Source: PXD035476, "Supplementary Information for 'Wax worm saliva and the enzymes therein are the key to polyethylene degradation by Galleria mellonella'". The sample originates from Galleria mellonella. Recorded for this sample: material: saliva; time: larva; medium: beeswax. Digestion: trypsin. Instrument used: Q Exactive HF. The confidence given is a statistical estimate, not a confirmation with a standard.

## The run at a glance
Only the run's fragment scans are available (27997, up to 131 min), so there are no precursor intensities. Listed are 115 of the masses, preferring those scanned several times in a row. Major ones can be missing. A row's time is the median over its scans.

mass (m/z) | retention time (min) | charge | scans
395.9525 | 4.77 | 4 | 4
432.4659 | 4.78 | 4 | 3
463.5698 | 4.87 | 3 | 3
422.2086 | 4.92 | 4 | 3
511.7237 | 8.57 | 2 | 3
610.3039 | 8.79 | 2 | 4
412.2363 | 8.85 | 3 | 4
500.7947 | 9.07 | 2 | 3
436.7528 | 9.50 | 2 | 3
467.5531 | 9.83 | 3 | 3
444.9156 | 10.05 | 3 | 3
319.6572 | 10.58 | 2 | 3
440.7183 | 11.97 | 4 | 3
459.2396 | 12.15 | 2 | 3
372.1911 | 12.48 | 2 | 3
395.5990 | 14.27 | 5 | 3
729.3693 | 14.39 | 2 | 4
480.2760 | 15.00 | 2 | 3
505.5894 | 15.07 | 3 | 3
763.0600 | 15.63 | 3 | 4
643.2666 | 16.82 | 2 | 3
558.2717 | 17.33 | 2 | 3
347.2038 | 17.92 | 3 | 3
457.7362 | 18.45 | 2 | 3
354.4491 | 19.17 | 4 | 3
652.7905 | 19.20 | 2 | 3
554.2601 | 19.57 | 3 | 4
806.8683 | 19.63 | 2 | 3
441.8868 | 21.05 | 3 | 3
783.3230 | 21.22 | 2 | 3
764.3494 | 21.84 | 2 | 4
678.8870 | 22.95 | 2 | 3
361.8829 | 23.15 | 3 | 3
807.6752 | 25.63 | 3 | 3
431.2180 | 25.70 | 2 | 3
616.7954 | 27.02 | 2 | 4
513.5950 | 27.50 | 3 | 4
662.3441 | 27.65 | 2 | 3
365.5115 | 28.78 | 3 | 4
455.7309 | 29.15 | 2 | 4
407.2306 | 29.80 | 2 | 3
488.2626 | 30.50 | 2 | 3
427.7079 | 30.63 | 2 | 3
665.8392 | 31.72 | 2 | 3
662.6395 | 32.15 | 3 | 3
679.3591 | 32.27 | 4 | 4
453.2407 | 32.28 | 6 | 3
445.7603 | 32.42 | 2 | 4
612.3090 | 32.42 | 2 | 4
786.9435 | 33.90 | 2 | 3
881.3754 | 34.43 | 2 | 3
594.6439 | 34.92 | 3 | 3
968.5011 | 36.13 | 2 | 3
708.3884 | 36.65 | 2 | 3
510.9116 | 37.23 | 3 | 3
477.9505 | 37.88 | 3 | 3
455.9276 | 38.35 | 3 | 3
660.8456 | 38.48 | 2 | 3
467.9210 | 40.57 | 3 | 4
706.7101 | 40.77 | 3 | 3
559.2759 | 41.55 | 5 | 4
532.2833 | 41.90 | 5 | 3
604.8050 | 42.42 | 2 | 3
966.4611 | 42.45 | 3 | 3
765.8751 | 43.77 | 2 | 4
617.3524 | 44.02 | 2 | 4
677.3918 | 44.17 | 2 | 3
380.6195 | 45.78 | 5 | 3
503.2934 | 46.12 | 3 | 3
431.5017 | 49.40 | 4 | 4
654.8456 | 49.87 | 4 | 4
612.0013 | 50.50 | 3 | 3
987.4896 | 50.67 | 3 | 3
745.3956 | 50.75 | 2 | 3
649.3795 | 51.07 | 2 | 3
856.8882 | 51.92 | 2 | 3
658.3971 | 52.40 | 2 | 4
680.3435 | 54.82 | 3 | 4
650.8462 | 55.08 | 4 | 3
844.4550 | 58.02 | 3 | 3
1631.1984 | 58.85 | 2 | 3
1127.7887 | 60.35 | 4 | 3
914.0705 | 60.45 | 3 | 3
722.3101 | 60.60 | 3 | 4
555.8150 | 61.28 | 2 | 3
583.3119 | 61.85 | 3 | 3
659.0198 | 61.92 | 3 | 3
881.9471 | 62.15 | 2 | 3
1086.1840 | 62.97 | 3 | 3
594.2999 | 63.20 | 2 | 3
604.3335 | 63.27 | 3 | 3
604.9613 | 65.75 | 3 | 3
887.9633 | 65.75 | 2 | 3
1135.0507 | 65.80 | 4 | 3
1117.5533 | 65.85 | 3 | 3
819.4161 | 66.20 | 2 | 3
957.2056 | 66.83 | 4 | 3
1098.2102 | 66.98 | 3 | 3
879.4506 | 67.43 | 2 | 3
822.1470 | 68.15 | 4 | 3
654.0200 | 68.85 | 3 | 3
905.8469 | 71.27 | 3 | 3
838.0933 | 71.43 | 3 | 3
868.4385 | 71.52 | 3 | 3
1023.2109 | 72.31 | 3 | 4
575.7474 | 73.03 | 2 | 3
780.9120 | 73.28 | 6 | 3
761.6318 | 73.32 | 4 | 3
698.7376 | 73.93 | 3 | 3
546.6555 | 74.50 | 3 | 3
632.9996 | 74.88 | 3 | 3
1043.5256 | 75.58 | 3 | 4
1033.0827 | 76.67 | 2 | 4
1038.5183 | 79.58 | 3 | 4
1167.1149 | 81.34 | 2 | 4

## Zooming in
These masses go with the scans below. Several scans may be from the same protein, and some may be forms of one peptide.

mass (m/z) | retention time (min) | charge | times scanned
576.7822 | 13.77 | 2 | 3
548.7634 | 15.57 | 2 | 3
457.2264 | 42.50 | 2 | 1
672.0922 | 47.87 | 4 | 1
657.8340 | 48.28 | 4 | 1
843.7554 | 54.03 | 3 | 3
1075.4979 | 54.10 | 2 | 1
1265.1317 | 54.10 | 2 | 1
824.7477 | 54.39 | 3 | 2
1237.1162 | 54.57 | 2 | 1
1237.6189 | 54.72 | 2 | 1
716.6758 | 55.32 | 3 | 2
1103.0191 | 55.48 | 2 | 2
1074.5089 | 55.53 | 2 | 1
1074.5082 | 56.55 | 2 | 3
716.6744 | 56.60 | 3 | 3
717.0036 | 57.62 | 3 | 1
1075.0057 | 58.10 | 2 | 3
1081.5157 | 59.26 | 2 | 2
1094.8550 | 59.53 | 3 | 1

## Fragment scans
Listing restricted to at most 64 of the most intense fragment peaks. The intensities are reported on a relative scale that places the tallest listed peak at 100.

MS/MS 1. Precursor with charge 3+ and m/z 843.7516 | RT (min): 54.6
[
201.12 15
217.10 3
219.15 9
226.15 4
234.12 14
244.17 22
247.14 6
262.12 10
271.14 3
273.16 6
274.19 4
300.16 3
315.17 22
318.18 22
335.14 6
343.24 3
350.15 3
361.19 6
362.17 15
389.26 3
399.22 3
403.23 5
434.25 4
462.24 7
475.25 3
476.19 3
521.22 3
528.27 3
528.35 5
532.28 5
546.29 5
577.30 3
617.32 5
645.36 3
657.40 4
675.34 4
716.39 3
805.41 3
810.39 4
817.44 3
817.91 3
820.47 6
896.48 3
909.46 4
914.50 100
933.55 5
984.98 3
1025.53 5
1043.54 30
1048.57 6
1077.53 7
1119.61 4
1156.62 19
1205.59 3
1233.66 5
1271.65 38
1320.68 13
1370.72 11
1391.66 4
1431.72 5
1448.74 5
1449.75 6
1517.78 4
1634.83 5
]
Proposed sequence: SINFVGNYWQSNADLYEK(cam)VPK
Confidence in the match: 90%
Interpreted peaks:
201.12: b2
226.15: y2-H2O
244.17: y2
271.14: int(VGN)
300.16: int(ADL)
315.17: b3
335.14: int(GNY)
343.24: y3
361.19: int(NFV)
462.24: b4
521.22: int(GNYW)
528.35: y4
577.30: int(YEK(cam)V)
617.32: y10²⁺
657.40: y5
817.91: y13²⁺
820.47: y6
933.55: y7
984.98: y16²⁺
1048.57: y8
1119.61: y9
1233.66: y10
1320.68: y11
1431.72: y12-NH3
1448.74: y12
1449.75: y12 iso1
1634.83: y13

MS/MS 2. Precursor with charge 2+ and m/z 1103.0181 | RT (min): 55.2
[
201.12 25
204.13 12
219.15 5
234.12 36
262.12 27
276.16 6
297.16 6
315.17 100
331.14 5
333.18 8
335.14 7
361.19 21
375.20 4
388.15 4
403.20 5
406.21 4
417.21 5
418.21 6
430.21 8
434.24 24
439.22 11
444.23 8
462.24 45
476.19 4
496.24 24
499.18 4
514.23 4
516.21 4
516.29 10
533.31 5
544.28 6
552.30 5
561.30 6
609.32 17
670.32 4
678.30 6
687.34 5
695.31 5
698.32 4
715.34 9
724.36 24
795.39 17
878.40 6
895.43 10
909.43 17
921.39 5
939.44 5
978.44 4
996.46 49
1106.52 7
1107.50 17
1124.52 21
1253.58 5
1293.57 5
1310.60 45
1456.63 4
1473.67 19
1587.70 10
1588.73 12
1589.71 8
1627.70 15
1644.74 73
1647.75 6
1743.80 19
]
Against scan 1, this peptide measures about 324.21 Da lighter. Recurring here: that scan's b2, b3 and b4. Shifted by that mass: scan 1's y4 to 204.13 (y1 here), y5 to 333.18 (y2 here), y8 to 724.36 (y5 here), y9 to 795.39 (y6 here), y10 to 909.43 (y7 here).
Proposed sequence: SINFVGNYWQSNADLYEK(cam)
Confidence in the match: 70%
Alternative assignments: SINFVGNYWQSNADLYE(cam)K (5%)
Interpreted peaks (top candidate):
201.12: b2
204.13: y1
234.12: int(NF-CO)
262.12: int(NF)
297.16: b3-H2O
315.17: b3
333.18: y2
335.14: int(GNY)
361.19: int(NFV)
375.20: int(INF)
388.15: int(SNAD)
418.21: int(NFVG)
434.24: a4
444.23: b4-H2O
462.24: b4
496.24: y3
533.31: a5
544.28: b5-NH3
561.30: b5
609.32: y4
715.34: b7-NH3
724.36: y5
795.39: y6
878.40: b8-NH3
895.43: b8
909.43: y7
996.46: y8
1106.52: y9-H2O
1107.50: y9-NH3
1124.52: y9
1293.57: y10-NH3
1310.60: y10
1473.67: y11
1587.70: y12
1627.70: y13-NH3
1644.74: y13
1743.80: y14

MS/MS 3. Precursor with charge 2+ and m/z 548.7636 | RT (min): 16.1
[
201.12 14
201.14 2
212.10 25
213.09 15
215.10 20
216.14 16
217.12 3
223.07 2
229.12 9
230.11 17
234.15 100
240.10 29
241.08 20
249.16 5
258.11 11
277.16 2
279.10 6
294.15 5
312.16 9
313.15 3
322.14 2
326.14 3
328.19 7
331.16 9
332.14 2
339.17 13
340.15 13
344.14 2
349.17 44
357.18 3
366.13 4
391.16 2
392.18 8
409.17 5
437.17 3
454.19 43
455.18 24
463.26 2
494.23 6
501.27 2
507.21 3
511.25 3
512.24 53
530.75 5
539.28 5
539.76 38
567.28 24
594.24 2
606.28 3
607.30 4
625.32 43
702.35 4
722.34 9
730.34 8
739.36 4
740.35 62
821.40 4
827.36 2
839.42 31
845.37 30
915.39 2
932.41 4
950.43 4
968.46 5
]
Proposed sequence: QEVDLYN(deam)SK
Confidence in the match: 99%
Interpreted peaks:
201.12: int(EV-CO)
215.10: int(VD)
216.14: y2-H2O
217.12: y2-NH3
229.12: int(EV)
230.11: a2
234.15: y2
240.10: b2-H2O
241.08: b2-NH3
249.16: int(LY-CO)
258.11: b2
277.16: int(LY)
279.10: int(YN(deam))
326.14: int(EVD-H2O)
328.19: int(VDL)
331.16: y3-H2O
332.14: y3-NH3
339.17: b3-H2O
340.15: b3-NH3
344.14: int(EVD)
349.17: y3
357.18: b3
366.13: int(YN(deam)S)
392.18: int(DLY)
454.19: b4-H2O
455.18: b4-NH3
494.23: y4-H2O
507.21: int(DLYN(deam))
512.24: y4
539.76: p-H2O²⁺
567.28: b5-H2O
625.32: y5
722.34: y6-H2O
730.34: b6-H2O
740.35: y6
821.40: y7-H2O
839.42: y7
845.37: b7-H2O
932.41: b8-H2O
968.46: y8

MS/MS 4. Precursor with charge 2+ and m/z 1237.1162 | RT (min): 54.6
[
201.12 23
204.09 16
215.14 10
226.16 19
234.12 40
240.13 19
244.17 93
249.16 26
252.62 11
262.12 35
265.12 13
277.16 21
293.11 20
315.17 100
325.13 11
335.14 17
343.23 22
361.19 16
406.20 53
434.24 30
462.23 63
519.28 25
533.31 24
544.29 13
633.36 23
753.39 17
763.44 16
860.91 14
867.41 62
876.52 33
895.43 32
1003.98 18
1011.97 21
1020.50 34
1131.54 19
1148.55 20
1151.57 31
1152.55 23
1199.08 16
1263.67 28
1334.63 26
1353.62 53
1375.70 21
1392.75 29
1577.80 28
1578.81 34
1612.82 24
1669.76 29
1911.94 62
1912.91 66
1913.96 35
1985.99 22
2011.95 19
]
Proposed sequence: SINFVGNYWQSNADLYEKVPK with an M+1 precursor
Confidence in the match: 98%
Interpreted peaks:
201.12: b2
226.16: y2-H2O
244.17: y2
315.17: b3
335.14: int(GNY)
343.23: y3
361.19: int(NFV)
406.20: int(LYE)
434.24: a4
462.23: b4
763.44: y6
876.52: y7
895.43: b8
1263.67: y11
1577.80: y13
1578.81: y13 iso1
1911.94: y16

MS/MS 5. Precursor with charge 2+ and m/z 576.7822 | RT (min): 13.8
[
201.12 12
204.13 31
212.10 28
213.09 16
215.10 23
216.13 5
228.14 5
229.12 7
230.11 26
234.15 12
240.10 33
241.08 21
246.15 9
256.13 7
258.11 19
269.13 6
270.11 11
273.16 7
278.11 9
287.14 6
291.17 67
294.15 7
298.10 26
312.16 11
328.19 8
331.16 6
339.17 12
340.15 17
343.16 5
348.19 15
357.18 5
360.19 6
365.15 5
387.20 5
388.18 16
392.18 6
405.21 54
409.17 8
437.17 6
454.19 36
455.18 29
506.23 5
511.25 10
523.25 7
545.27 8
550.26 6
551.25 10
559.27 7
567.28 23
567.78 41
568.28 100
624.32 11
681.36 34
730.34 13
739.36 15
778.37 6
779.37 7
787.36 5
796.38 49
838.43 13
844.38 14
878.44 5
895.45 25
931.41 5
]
Relative to scan 3, the neutral mass is about 56.04 Da heavier. The peaks in common include scan 3's b2 and b3. Moved by the same mass: scan 3's y3 to 405.21, y4 to 568.28, y5 to 681.36, y6 to 796.38, y7 to 895.45.
Proposed sequence: QEVDLYNSK(cam)
Confidence in the match: 75%
Interpreted peaks:
201.12: int(EV-CO)
204.13: y1
215.10: int(VD)
229.12: int(EV)
230.11: a2
240.10: b2-H2O
241.08: b2-NH3
258.11: b2
273.16: y2-H2O
278.11: int(YN)
291.17: y2
328.19: int(VDL)
339.17: b3-H2O
340.15: b3-NH3
357.18: b3
365.15: int(YNS)
387.20: y3-H2O
388.18: y3-NH3
392.18: int(DLY)
405.21: y3
454.19: b4-H2O
455.18: b4-NH3
506.23: int(DLYN)
550.26: y4-H2O
551.25: y4-NH3
567.28: b5-H2O
567.78: p-H2O²⁺
568.28: y4
681.36: y5
730.34: b6-H2O
778.37: y6-H2O
779.37: y6-NH3
796.38: y6
844.38: b7-H2O
895.45: y7
931.41: b8-H2O

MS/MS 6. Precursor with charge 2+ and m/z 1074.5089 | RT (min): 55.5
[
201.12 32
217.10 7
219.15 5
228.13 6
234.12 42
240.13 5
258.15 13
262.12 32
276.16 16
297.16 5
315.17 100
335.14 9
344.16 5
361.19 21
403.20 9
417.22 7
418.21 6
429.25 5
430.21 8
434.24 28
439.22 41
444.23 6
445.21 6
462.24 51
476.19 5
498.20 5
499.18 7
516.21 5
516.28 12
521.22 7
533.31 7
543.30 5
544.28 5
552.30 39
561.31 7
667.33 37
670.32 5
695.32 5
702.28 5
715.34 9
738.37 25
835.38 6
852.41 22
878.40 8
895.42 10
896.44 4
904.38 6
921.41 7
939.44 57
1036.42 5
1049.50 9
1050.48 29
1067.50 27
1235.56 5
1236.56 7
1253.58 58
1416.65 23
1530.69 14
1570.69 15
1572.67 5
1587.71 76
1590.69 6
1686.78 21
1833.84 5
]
Against scan 1, this peptide measures about 381.23 Da lighter. Shared peaks include scan 1's b2, b3 and b4. Shifted by that mass: scan 1's y8 to 667.33 (y5 here), y9 to 738.37 (y6 here), y10 to 852.41 (y7 here), y11 to 939.44 (y8 here), y12 to 1067.50 (y9 here).
Proposed sequence: SINFVGNYWQSNADLYEK
Confidence in the match: 99%
Interpreted peaks:
201.12: b2
228.13: int(IN)
234.12: int(NF-CO)
258.15: y2-H2O
262.12: int(NF)
276.16: y2
297.16: b3-H2O
315.17: b3
335.14: int(GNY)
361.19: int(NFV)
418.21: int(NFVG)
434.24: a4
439.22: y3
444.23: b4-H2O
445.21: b4-NH3
462.24: b4
521.22: int(GNYW)
533.31: a5
543.30: b5-H2O
544.28: b5-NH3
552.30: y4
561.31: b5
667.33: y5
715.34: b7-NH3
738.37: y6
835.38: y7-NH3
852.41: y7
878.40: b8-NH3
939.44: y8
1049.50: y9-H2O
1050.48: y9-NH3
1067.50: y9
1235.56: y10-H2O
1236.56: y10-NH3
1253.58: y10
1416.65: y11
1530.69: y12
1570.69: y13-NH3
1587.71: y13
1686.78: y14
1833.84: y15

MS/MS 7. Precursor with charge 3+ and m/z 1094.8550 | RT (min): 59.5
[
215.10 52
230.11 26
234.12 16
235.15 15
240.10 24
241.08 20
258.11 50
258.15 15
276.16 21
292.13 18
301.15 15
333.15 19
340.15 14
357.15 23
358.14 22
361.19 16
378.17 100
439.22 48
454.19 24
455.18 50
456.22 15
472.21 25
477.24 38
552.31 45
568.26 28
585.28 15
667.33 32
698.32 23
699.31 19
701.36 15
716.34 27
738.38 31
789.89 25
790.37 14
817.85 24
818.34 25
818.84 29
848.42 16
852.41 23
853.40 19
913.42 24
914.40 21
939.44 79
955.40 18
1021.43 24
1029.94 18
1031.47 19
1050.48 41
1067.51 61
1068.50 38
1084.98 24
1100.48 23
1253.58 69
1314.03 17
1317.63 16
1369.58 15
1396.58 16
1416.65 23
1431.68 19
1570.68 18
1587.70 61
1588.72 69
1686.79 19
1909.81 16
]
Proposed sequence: QEVDLYNSK(cm)SINFVGNYWQSNADLYEK
Confidence in the match: 40%
Interpreted peaks:
215.10: int(VD)
230.11: a2
240.10: b2-H2O
241.08: b2-NH3
258.11: b2
258.15: y2-H2O
276.16: y2
340.15: b3-NH3
361.19: int(NFV)
439.22: y3
454.19: b4-H2O
455.18: b4-NH3
472.21: b4
552.31: y4
568.26: b9²⁺
585.28: b5
667.33: y5
716.34: b12-H2O²⁺
738.38: y6
789.89: b13-H2O²⁺
790.37: b13-NH3²⁺
848.42: b14²⁺
852.41: y7
939.44: y8
1050.48: y9-NH3
1067.51: y9
1253.58: y10
1317.63: b11-H2O
1416.65: y11
1431.68: b12-H2O
1570.68: y13-NH3
1587.70: y13
1588.72: y13 iso1
1686.79: y14

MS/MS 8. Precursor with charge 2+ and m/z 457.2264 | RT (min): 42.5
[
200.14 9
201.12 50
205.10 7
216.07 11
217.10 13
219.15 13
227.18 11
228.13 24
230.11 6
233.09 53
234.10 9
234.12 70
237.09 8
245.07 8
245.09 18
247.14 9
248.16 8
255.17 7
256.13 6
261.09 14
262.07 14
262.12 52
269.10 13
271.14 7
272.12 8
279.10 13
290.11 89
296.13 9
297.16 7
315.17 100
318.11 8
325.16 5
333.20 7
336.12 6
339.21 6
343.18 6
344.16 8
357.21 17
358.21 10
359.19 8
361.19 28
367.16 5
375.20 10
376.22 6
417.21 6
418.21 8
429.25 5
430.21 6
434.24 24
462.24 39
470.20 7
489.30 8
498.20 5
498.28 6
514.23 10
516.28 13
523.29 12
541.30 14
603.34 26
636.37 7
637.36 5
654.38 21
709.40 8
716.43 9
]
Against scan 6, the neutral mass is about 1234.56 Da lighter. The peaks in common include that scan's b2, b3 and b4. Moved by the same mass: that scan's y12 to 296.13 (y2 here).
Proposed sequence: SINFVGNY
Confidence in the match: 90%
Interpreted peaks:
201.12: b2
271.14: int(VGN)
279.10: y2-NH3
296.13: y2
297.16: b3-H2O
315.17: b3
336.12: y3-NH3
361.19: int(NFV)
375.20: int(INF)
418.21: int(NFVG)
462.24: b4

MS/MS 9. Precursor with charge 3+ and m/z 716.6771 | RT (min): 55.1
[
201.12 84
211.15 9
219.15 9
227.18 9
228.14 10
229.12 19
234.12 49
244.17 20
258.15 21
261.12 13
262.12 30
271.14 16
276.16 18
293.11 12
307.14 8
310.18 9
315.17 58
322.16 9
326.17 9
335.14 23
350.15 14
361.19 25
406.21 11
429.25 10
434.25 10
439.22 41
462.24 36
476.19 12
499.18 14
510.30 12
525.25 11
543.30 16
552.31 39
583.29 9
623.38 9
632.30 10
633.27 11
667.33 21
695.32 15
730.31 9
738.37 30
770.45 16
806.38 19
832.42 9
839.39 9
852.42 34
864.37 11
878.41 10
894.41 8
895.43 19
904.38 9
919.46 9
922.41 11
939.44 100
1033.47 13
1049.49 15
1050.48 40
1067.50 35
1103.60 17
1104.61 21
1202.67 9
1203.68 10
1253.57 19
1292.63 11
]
The same neutral mass as scan 6, at another charge and at about the same time. The peaks in common include that scan's y3, y4, y5, y6, y7, y8, y9 and y10.
Proposed sequence: SINFVGNYWQSNADLYEK
Confidence in the match: 99%
Interpreted peaks:
201.12: b2
228.14: int(IN)
229.12: int(DL)
234.12: int(NF-CO)
258.15: y2-H2O
262.12: int(NF)
271.14: int(VGN)
276.16: y2
293.11: int(YE)
315.17: b3
322.16: int(YW-CO)
335.14: int(GNY)
350.15: int(YW)
361.19: int(NFV)
439.22: y3
462.24: b4
525.25: y9-H2O²⁺
543.30: b5-H2O
552.31: y4
667.33: y5
738.37: y6
852.42: y7
878.41: b8-NH3
895.43: b8
922.41: y8-NH3
939.44: y8
1049.49: y9-H2O
1050.48: y9-NH3
1067.50: y9
1253.57: y10

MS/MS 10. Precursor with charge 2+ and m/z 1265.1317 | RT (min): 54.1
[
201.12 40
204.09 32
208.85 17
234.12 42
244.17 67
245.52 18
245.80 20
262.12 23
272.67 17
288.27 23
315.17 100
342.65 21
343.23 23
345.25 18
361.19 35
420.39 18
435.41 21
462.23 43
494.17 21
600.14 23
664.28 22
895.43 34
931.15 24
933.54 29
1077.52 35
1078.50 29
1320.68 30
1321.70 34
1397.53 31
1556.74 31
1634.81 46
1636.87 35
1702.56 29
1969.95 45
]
Proposed sequence: SINFVGNYWQSNADLYEK(cam)VPK
Confidence in the match: 30%
Alternative assignments: SINFVGNYWQSNADLYE(cam)KVPK (10%)
Interpreted peaks (top candidate):
201.12: b2
244.17: y2
315.17: b3
343.23: y3
361.19: int(NFV)
462.23: b4
895.43: b8
933.54: y7
1320.68: y11
1321.70: y11 iso1
1634.81: y13

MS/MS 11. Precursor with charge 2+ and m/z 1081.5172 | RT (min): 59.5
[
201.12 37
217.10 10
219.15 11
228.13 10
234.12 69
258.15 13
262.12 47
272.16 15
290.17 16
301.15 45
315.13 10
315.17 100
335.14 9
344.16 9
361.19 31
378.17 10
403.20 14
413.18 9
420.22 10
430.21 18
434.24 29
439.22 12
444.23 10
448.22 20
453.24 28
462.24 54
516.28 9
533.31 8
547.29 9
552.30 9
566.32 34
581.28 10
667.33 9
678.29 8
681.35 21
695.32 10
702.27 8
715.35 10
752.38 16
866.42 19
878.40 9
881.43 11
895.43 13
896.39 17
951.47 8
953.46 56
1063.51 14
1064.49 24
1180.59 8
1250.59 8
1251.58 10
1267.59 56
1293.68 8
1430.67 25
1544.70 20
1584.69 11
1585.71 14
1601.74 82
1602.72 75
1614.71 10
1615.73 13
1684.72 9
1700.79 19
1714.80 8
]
Relative to scan 9, this peptide measures about 14.01 Da heavier. The peaks in common include that scan's b2, b3, b4 and b8. Moved by the same mass: that scan's y2 to 290.17, y3 to 453.24, y4 to 566.32, y5 to 681.35, y6 to 752.38.
Proposed sequence: SINFVGNYWQSNADLYE(me)K
Confidence in the match: 90%
Interpreted peaks:
201.12: b2
228.13: int(IN)
234.12: int(NF-CO)
262.12: int(NF)
272.16: y2-H2O
290.17: y2
315.17: b3
335.14: int(GNY)
361.19: int(NFV)
434.24: a4
444.23: b4-H2O
453.24: y3
462.24: b4
566.32: y4
681.35: y5
715.35: b7-NH3
752.38: y6
866.42: y7
878.40: b8-NH3
895.43: b8
953.46: y8
1063.51: b9-H2O
1064.49: b9-NH3
1250.59: y10-NH3
1267.59: y10
1430.67: y11
1544.70: y12
1584.69: y13-NH3
1601.74: y13
1700.79: y14

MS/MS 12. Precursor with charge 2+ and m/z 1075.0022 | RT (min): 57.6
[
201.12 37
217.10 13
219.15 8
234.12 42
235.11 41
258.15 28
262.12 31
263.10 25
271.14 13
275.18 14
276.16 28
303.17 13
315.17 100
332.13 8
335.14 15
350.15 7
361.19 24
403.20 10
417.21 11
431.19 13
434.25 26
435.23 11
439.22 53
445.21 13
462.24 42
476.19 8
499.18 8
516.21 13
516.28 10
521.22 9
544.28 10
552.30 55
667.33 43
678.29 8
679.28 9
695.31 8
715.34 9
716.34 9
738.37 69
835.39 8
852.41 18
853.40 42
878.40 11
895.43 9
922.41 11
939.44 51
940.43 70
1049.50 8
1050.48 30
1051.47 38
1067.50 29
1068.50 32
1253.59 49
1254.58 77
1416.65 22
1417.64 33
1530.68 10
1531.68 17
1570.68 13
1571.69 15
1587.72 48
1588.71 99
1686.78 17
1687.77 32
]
Against scan 9, this peptide measures about 0.98 Da heavier. Shared peaks include that scan's y3, y4, y5, y6, y7, y8, y9 and y10.
Proposed sequence: SINFVGN(deam)YWQSNADLYEK
Confidence in the match: 65%
Alternative assignments: SINFVGNYWQSN(deam)ADLYEK (20%); SINFVGNYWQSNADLYEK with an M+1 precursor (5%)
Interpreted peaks (top candidate):
201.12: b2
234.12: int(NF-CO)
258.15: y2-H2O
262.12: int(NF)
276.16: y2
315.17: b3
350.15: int(YW)
361.19: int(NFV)
439.22: y3
445.21: b4-NH3
462.24: b4
544.28: b5-NH3
552.30: y4
667.33: y5
715.34: b7-H2O
738.37: y6
835.39: y7-NH3
852.41: y7
878.40: b8-H2O
922.41: y8-NH3
939.44: y8
1049.50: y9-H2O
1050.48: y9-NH3
1067.50: y9
1253.59: y10
1416.65: y11
1417.64: y11 iso1
1531.68: y12
1570.68: y13-H2O
1571.69: y13-H2O iso1
1588.71: y13
1687.77: y14

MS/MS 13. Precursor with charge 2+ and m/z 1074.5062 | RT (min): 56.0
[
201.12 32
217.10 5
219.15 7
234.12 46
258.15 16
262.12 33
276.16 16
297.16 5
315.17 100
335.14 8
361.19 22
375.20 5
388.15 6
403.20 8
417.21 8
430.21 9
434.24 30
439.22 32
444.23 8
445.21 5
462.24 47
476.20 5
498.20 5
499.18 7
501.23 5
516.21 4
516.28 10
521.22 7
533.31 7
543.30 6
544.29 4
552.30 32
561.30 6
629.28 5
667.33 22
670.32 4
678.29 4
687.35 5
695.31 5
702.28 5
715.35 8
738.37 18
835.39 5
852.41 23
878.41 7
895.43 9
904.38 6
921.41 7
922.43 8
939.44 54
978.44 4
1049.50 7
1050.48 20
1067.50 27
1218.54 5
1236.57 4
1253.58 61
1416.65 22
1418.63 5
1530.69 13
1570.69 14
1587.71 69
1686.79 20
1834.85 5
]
The same precursor as scan 6. Shared peaks include scan 6's y7, y8, y9, y10, y11, y12, y13 and y14.
Proposed sequence: SINFVGNYWQSNADLYEK
Confidence in the match: 99%
Interpreted peaks:
201.12: b2
234.12: int(NF-CO)
258.15: y2-H2O
262.12: int(NF)
276.16: y2
297.16: b3-H2O
315.17: b3
335.14: int(GNY)
361.19: int(NFV)
375.20: int(INF)
388.15: int(SNAD)
434.24: a4
439.22: y3
444.23: b4-H2O
445.21: b4-NH3
462.24: b4
521.22: int(GNYW)
533.31: a5
543.30: b5-H2O
552.30: y4
561.30: b5
667.33: y5
715.35: b7-NH3
738.37: y6
835.39: y7-NH3
852.41: y7
878.41: b8-NH3
895.43: b8
922.43: y8-NH3
939.44: y8
1049.50: y9-H2O
1050.48: y9-NH3
1067.50: y9
1253.58: y10
1416.65: y11
1530.69: y12
1570.69: y13-NH3
1587.71: y13
1686.79: y14

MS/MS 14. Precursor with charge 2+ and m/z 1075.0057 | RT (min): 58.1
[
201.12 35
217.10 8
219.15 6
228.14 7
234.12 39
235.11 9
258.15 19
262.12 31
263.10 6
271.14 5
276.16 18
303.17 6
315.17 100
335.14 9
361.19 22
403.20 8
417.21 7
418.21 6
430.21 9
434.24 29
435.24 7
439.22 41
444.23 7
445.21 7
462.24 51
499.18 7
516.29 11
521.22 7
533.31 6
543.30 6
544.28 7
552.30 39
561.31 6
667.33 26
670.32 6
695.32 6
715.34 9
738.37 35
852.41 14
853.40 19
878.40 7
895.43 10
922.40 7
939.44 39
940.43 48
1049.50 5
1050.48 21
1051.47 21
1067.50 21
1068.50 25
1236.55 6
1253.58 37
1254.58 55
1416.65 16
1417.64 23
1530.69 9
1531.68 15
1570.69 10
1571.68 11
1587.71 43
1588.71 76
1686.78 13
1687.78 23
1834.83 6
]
Proposed sequence: SINFVGNYWQSNADLYEK with an M+1 precursor
Confidence in the match: 80%
Alternative assignments: SINFVGN(deam)YWQSNADLYEK (5%)
Interpreted peaks (top candidate):
201.12: b2
228.14: int(IN)
234.12: int(NF-CO)
258.15: y2-H2O
262.12: int(NF)
271.14: int(VGN)
276.16: y2
315.17: b3
335.14: int(GNY)
361.19: int(NFV)
418.21: int(NFVG)
434.24: a4
439.22: y3
444.23: b4-H2O
445.21: b4-NH3
462.24: b4
521.22: int(GNYW)
533.31: a5
543.30: b5-H2O
544.28: b5-NH3
552.30: y4
561.31: b5
667.33: y5
715.34: b7-NH3
738.37: y6
852.41: y7
878.40: b8-NH3
895.43: b8
939.44: y8
1049.50: y9-H2O
1050.48: y9-NH3
1067.50: y9
1236.55: y10-NH3
1253.58: y10
1416.65: y11
1530.69: y12
1570.69: y13-NH3
1571.68: y13-NH3 iso1
1587.71: y13
1588.71: y13 iso1
1686.78: y14
1687.78: y14 iso1

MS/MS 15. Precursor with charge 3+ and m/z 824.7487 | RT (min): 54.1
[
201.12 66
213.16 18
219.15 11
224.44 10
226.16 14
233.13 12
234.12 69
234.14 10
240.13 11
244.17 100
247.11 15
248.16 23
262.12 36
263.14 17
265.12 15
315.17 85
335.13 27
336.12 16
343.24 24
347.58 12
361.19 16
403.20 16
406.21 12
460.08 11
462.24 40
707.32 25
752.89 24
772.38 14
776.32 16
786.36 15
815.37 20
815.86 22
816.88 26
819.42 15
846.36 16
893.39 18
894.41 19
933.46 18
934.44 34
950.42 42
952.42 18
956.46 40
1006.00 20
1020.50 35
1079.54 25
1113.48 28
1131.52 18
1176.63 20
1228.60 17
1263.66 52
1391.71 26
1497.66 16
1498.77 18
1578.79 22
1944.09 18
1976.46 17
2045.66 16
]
Against scan 1, this peptide measures about 57.01 Da lighter. Shared peaks include that scan's b2, b3, b4, y2 and y3. Moved by the same mass, divided by the ion's charge: that scan's y10 to 1176.63, y11 to 1263.66, y12 to 1391.71, y16²⁺ to 956.46.
Proposed sequence: SINFVGNYWQSNADLYEKVPK
Confidence in the match: 90%
Interpreted peaks:
201.12: b2
226.16: y2-H2O
244.17: y2
315.17: b3
335.13: int(GNY)
343.24: y3
361.19: int(NFV)
462.24: b4
956.46: y16²⁺
1006.00: y17²⁺
1079.54: y18²⁺
1176.63: y10
1263.66: y11
1391.71: y12

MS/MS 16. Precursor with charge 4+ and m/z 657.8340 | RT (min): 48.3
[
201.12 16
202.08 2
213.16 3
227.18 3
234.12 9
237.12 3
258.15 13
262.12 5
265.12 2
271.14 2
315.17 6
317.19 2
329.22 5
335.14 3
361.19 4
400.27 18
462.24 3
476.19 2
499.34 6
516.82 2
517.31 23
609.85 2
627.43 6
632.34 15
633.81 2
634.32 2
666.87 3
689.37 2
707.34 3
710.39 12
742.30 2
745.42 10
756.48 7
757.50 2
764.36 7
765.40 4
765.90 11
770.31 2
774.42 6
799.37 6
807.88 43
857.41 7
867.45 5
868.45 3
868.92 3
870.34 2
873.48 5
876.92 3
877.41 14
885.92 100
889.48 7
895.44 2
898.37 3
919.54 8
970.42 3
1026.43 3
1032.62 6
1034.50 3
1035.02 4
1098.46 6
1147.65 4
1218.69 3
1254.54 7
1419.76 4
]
Relative to scan 1, the neutral mass is about 99.07 Da heavier. Recurring here: that scan's b2, b3 and b4. Moved by the same mass: scan 1's y4 to 627.43 (y5 here), y5 to 756.48 (y6 here), y6 to 919.54 (y7 here), y7 to 1032.62 (y8 here), y8 to 1147.65 (y9 here).
Proposed sequence: SINFVGNYWQSNADLYEKVPKR
Confidence in the match: 90%
Interpreted peaks:
201.12: b2
271.14: int(VGN)
315.17: b3
335.14: int(GNY)
361.19: int(NFV)
400.27: y3
462.24: b4
499.34: y4
516.82: y8²⁺
609.85: y10²⁺
627.43: y5
666.87: y11²⁺
710.39: y12²⁺
756.48: y6
765.90: y13-NH3²⁺
774.42: y13²⁺
867.45: y14²⁺
895.44: b8
919.54: y7
1032.62: y8
1147.65: y9
1218.69: y10
1419.76: y12

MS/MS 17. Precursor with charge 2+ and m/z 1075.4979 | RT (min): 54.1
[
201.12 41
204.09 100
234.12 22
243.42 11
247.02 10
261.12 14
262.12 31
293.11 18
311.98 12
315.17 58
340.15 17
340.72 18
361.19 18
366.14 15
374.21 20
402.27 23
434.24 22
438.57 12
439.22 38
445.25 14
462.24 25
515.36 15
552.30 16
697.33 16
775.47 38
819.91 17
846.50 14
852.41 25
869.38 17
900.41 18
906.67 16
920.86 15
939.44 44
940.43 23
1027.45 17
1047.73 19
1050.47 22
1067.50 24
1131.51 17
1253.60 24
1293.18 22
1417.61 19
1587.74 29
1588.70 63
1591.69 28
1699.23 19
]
Proposed sequence: SINFVGN(deam)YWQSNADLYEK with an M+1 precursor
Confidence in the match: 90%
Interpreted peaks:
201.12: b2
315.17: b3
361.19: int(NFV)
434.24: a4
439.22: y3
462.24: b4
552.30: y4
852.41: y7
939.44: y8
1050.47: y9-NH3
1067.50: y9
1588.70: y13

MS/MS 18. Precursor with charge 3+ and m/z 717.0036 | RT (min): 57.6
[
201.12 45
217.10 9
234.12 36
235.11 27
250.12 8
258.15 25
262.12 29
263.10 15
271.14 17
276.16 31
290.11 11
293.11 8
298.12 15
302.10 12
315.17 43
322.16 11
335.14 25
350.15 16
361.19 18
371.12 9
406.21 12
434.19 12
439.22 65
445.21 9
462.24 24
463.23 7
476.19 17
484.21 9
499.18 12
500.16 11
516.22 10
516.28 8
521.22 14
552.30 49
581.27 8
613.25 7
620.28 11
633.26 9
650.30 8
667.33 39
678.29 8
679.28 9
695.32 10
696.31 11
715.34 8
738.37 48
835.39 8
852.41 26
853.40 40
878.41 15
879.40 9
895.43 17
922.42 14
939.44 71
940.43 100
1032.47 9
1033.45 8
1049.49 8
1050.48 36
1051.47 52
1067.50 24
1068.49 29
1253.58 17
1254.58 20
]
Proposed sequence: SINFVGN(deam)YWQSNADLYEK
Confidence in the match: 45%
Alternative assignments: SINFVGNYWQSNADLYEK with an M+1 precursor (25%); SINFVGNYWQSN(deam)ADLYEK (25%)
Interpreted peaks (top candidate):
201.12: b2
234.12: int(NF-CO)
258.15: y2-H2O
262.12: int(NF)
276.16: y2
293.11: int(YE)
315.17: b3
322.16: int(YW-CO)
350.15: int(YW)
361.19: int(NFV)
439.22: y3
445.21: b4-NH3
462.24: b4
552.30: y4
650.30: y16³⁺
667.33: y5
715.34: b7-H2O
738.37: y6
835.39: y7-NH3
852.41: y7
878.41: b8-H2O
922.42: y8-NH3
939.44: y8
1049.49: y9-H2O
1050.48: y9-NH3
1067.50: y9
1253.58: y10
1254.58: y10 iso1

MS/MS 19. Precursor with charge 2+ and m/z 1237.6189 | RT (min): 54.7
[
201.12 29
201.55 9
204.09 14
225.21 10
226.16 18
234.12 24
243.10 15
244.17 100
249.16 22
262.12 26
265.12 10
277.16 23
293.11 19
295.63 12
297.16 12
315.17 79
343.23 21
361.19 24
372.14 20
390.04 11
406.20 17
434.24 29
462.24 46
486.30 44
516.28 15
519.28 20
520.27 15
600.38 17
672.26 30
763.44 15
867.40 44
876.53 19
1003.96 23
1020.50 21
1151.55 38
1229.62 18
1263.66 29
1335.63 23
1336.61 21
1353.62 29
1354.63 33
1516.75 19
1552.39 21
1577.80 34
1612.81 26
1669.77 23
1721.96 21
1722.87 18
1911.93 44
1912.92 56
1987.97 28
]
Proposed sequence: SINFVGNYWQSNADLYEKVPK with an M+2 precursor
Confidence in the match: 98%
Interpreted peaks:
201.12: b2
226.16: y2-H2O
244.17: y2
297.16: b3-H2O
315.17: b3
343.23: y3
361.19: int(NFV)
406.20: int(LYE)
434.24: a4
462.24: b4
600.38: y5
763.44: y6
876.53: y7
1263.66: y11
1577.80: y13
1722.87: y14-H2O
1911.93: y16

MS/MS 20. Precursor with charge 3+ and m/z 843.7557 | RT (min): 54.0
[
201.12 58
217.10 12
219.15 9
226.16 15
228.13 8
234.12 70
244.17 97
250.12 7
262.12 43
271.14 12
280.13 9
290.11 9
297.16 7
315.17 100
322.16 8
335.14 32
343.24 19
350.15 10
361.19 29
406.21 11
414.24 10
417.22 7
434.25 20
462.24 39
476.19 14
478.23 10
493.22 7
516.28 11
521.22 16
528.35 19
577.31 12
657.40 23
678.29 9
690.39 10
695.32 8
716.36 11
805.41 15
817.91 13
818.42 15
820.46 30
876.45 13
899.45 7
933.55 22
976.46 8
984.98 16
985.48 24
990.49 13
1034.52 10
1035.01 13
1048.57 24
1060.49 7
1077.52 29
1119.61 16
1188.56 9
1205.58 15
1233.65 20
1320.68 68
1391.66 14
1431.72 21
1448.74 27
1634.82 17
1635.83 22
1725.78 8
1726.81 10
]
The same precursor as scan 1. Recurring here: scan 1's y8, y9, y10, y11, y12, y13, y13²⁺ and y16²⁺.
Proposed sequence: SINFVGNYWQSNADLYEK(cam)VPK
Confidence in the match: 90%
Interpreted peaks:
201.12: b2
226.16: y2-H2O
228.13: int(IN)
234.12: int(NF-CO)
244.17: y2
262.12: int(NF)
271.14: int(VGN)
297.16: b3-H2O
315.17: b3
322.16: int(YW-CO)
335.14: int(GNY)
343.24: y3
350.15: int(YW)
361.19: int(NFV)
414.24: int(EK(cam)V)
462.24: b4
521.22: int(GNYW)
528.35: y4
657.40: y5
716.36: y12-NH3²⁺
817.91: y13²⁺
818.42: y13²⁺ iso1
820.46: y6
899.45: y14²⁺
933.55: y7
976.46: y16-NH3²⁺
984.98: y16²⁺
985.48: y16²⁺ iso1
1034.52: y17²⁺
1048.57: y8
1119.61: y9
1233.65: y10
1320.68: y11
1431.72: y12-NH3
1448.74: y12
1634.82: y13
1635.83: y13 iso1

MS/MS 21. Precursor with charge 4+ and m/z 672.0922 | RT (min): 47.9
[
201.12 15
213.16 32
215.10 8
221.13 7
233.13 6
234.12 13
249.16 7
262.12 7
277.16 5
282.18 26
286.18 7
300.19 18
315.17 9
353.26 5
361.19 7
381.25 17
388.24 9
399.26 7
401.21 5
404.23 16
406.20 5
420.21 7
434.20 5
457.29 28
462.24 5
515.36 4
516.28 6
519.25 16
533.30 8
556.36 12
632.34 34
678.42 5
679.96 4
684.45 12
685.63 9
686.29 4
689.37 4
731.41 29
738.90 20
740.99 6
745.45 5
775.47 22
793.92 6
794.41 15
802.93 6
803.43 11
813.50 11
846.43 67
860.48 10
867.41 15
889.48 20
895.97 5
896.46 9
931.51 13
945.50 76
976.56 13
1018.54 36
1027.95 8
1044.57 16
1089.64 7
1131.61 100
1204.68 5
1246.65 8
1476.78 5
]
Compared with scan 16, this peptide measures about 57.03 Da heavier. Recurring here: scan 16's b2, b3 and b4. Moved by the same mass: that scan's y3 to 457.29, y4 to 556.36, y5 to 684.45, y6 to 813.50, y7 to 976.56.
Proposed sequence: SINFVGNYWQSNADLYEKVPK(cam)R
Confidence in the match: 70%
Interpreted peaks:
201.12: b2
315.17: b3
457.29: y3
462.24: b4
556.36: y4
684.45: y5
738.90: y12²⁺
793.92: y13-H2O²⁺
794.41: y13-NH3²⁺
802.93: y13²⁺
803.43: y13²⁺ iso1
813.50: y6
895.97: y14²⁺
976.56: y7
1089.64: y8
1204.68: y9
1476.78: y12

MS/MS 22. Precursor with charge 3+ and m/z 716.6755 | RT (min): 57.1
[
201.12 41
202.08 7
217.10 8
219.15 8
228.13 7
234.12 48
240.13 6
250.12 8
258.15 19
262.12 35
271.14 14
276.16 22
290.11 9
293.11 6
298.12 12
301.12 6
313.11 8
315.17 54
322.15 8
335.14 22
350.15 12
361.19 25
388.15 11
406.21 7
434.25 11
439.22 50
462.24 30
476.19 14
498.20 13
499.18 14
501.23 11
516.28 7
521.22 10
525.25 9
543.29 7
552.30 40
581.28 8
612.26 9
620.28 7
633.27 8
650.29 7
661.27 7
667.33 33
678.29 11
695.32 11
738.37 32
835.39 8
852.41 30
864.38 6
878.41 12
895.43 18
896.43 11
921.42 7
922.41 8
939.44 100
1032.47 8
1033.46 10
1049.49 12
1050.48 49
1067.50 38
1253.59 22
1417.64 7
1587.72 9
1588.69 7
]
Same neutral mass as scan 6, at another charge, but 2 min later. The peaks in common include that scan's y4, y5, y6, y7, y8, y9, y10 and y13.
Proposed sequence: SINFVGNYWQSNADLYEK
Confidence in the match: 99%
Interpreted peaks:
201.12: b2
202.08: int(SN)
228.13: int(IN)
234.12: int(NF-CO)
258.15: y2-H2O
262.12: int(NF)
271.14: int(VGN)
276.16: y2
293.11: int(YE)
301.12: int(NAD)
315.17: b3
322.15: int(YW-CO)
335.14: int(GNY)
350.15: int(YW)
361.19: int(NFV)
388.15: int(SNAD)
439.22: y3
462.24: b4
521.22: int(GNYW)
525.25: y9-H2O²⁺
543.29: b5-H2O
552.30: y4
667.33: y5
738.37: y6
835.39: y7-NH3
852.41: y7
878.41: b8-NH3
895.43: b8
922.41: y8-NH3
939.44: y8
1049.49: y9-H2O
1050.48: y9-NH3
1067.50: y9
1253.59: y10
1587.72: y13

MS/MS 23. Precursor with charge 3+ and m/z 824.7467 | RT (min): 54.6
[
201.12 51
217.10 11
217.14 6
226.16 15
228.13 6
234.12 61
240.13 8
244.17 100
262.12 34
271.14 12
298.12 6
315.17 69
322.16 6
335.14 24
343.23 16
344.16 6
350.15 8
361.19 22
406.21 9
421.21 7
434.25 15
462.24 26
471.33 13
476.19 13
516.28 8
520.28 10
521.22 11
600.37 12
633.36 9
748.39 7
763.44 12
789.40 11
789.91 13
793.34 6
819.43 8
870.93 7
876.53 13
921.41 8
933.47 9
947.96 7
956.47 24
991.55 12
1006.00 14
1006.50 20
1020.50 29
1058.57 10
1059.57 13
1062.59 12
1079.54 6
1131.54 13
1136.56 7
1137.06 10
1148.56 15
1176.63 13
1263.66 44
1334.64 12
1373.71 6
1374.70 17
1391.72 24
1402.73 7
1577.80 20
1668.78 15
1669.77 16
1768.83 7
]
Same precursor as scan 15. The peaks in common include scan 15's y2, y3, y10, y11, y12, y16²⁺, y17²⁺ and y18²⁺.
Proposed sequence: SINFVGNYWQSNADLYEKVPK
Confidence in the match: 99%
Interpreted peaks:
201.12: b2
226.16: y2-H2O
228.13: int(IN)
234.12: int(NF-CO)
244.17: y2
262.12: int(NF)
271.14: int(VGN)
315.17: b3
322.16: int(YW-CO)
335.14: int(GNY)
343.23: y3
350.15: int(YW)
361.19: int(NFV)
421.21: int(YEK)
462.24: b4
471.33: y4
520.28: int(YEKV)
521.22: int(GNYW)
600.37: y5
763.44: y6
789.40: y13²⁺
789.91: y13²⁺ iso1
870.93: y14²⁺
876.53: y7
947.96: y16-NH3²⁺
956.47: y16²⁺
991.55: y8
1006.00: y17²⁺
1006.50: y17²⁺ iso1
1062.59: y9
1079.54: y18²⁺
1136.56: y19²⁺
1137.06: y19²⁺ iso1
1176.63: y10
1263.66: y11
1373.71: y12-H2O
1374.70: y12-NH3
1391.72: y12
1577.80: y13

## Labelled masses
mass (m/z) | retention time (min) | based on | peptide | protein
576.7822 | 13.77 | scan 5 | QEVDLYNSK(cam) (uncertain) | LOC113516268, if the peptide is right
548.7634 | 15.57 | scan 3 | QEVDLYN(deam)SK | LOC113516268
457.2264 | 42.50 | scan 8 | SINFVGNY | LOC113516268
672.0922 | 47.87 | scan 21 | SINFVGNYWQSNADLYEKVPK(cam)R (uncertain) | LOC113516268, if the peptide is right
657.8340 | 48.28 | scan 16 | SINFVGNYWQSNADLYEKVPKR | LOC113516268
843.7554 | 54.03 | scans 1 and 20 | SINFVGNYWQSNADLYEK(cam)VPK | LOC113516268
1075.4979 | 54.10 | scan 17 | SINFVGN(deam)YWQSNADLYEK with an M+1 precursor | LOC113516268
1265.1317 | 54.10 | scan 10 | SINFVGNYWQSNADLYEK(cam)VPK (only a guess) | LOC113516268, if the peptide is right
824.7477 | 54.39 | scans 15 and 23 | SINFVGNYWQSNADLYEKVPK | LOC113516268
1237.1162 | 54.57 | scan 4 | SINFVGNYWQSNADLYEKVPK with an M+1 precursor | LOC113516268
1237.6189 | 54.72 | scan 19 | SINFVGNYWQSNADLYEKVPK with an M+2 precursor | LOC113516268
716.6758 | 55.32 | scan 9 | SINFVGNYWQSNADLYEK | LOC113516268
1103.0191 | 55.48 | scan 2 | SINFVGNYWQSNADLYEK(cam) (uncertain) | LOC113516268, if the peptide is right
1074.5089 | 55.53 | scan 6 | SINFVGNYWQSNADLYEK | LOC113516268
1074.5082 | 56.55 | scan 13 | SINFVGNYWQSNADLYEK | LOC113516268
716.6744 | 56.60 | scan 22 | SINFVGNYWQSNADLYEK | LOC113516268
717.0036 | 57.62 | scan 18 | SINFVGN(deam)YWQSNADLYEK (modification uncertain) | LOC113516268
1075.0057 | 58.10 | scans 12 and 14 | SINFVGNYWQSNADLYEK with an M+1 precursor (modification uncertain) | LOC113516268
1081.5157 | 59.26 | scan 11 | SINFVGNYWQSNADLYE(me)K | LOC113516268
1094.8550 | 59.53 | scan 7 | QEVDLYNSK(cm)SINFVGNYWQSNADLYEK (only a guess) | LOC113516268, if the peptide is right

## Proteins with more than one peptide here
- Scans 1, 3, 4, 6, 8, 9, 11, 12, 13, 14, 15, 16, 17, 18, 19, 20, 22 and 23: 5 peptides of Arylphorin (LOC113516268, Q24995). These scans cover residues 355-385 of its 702 residues. Scans 2, 5, 7, 10 and 21 may belong here too.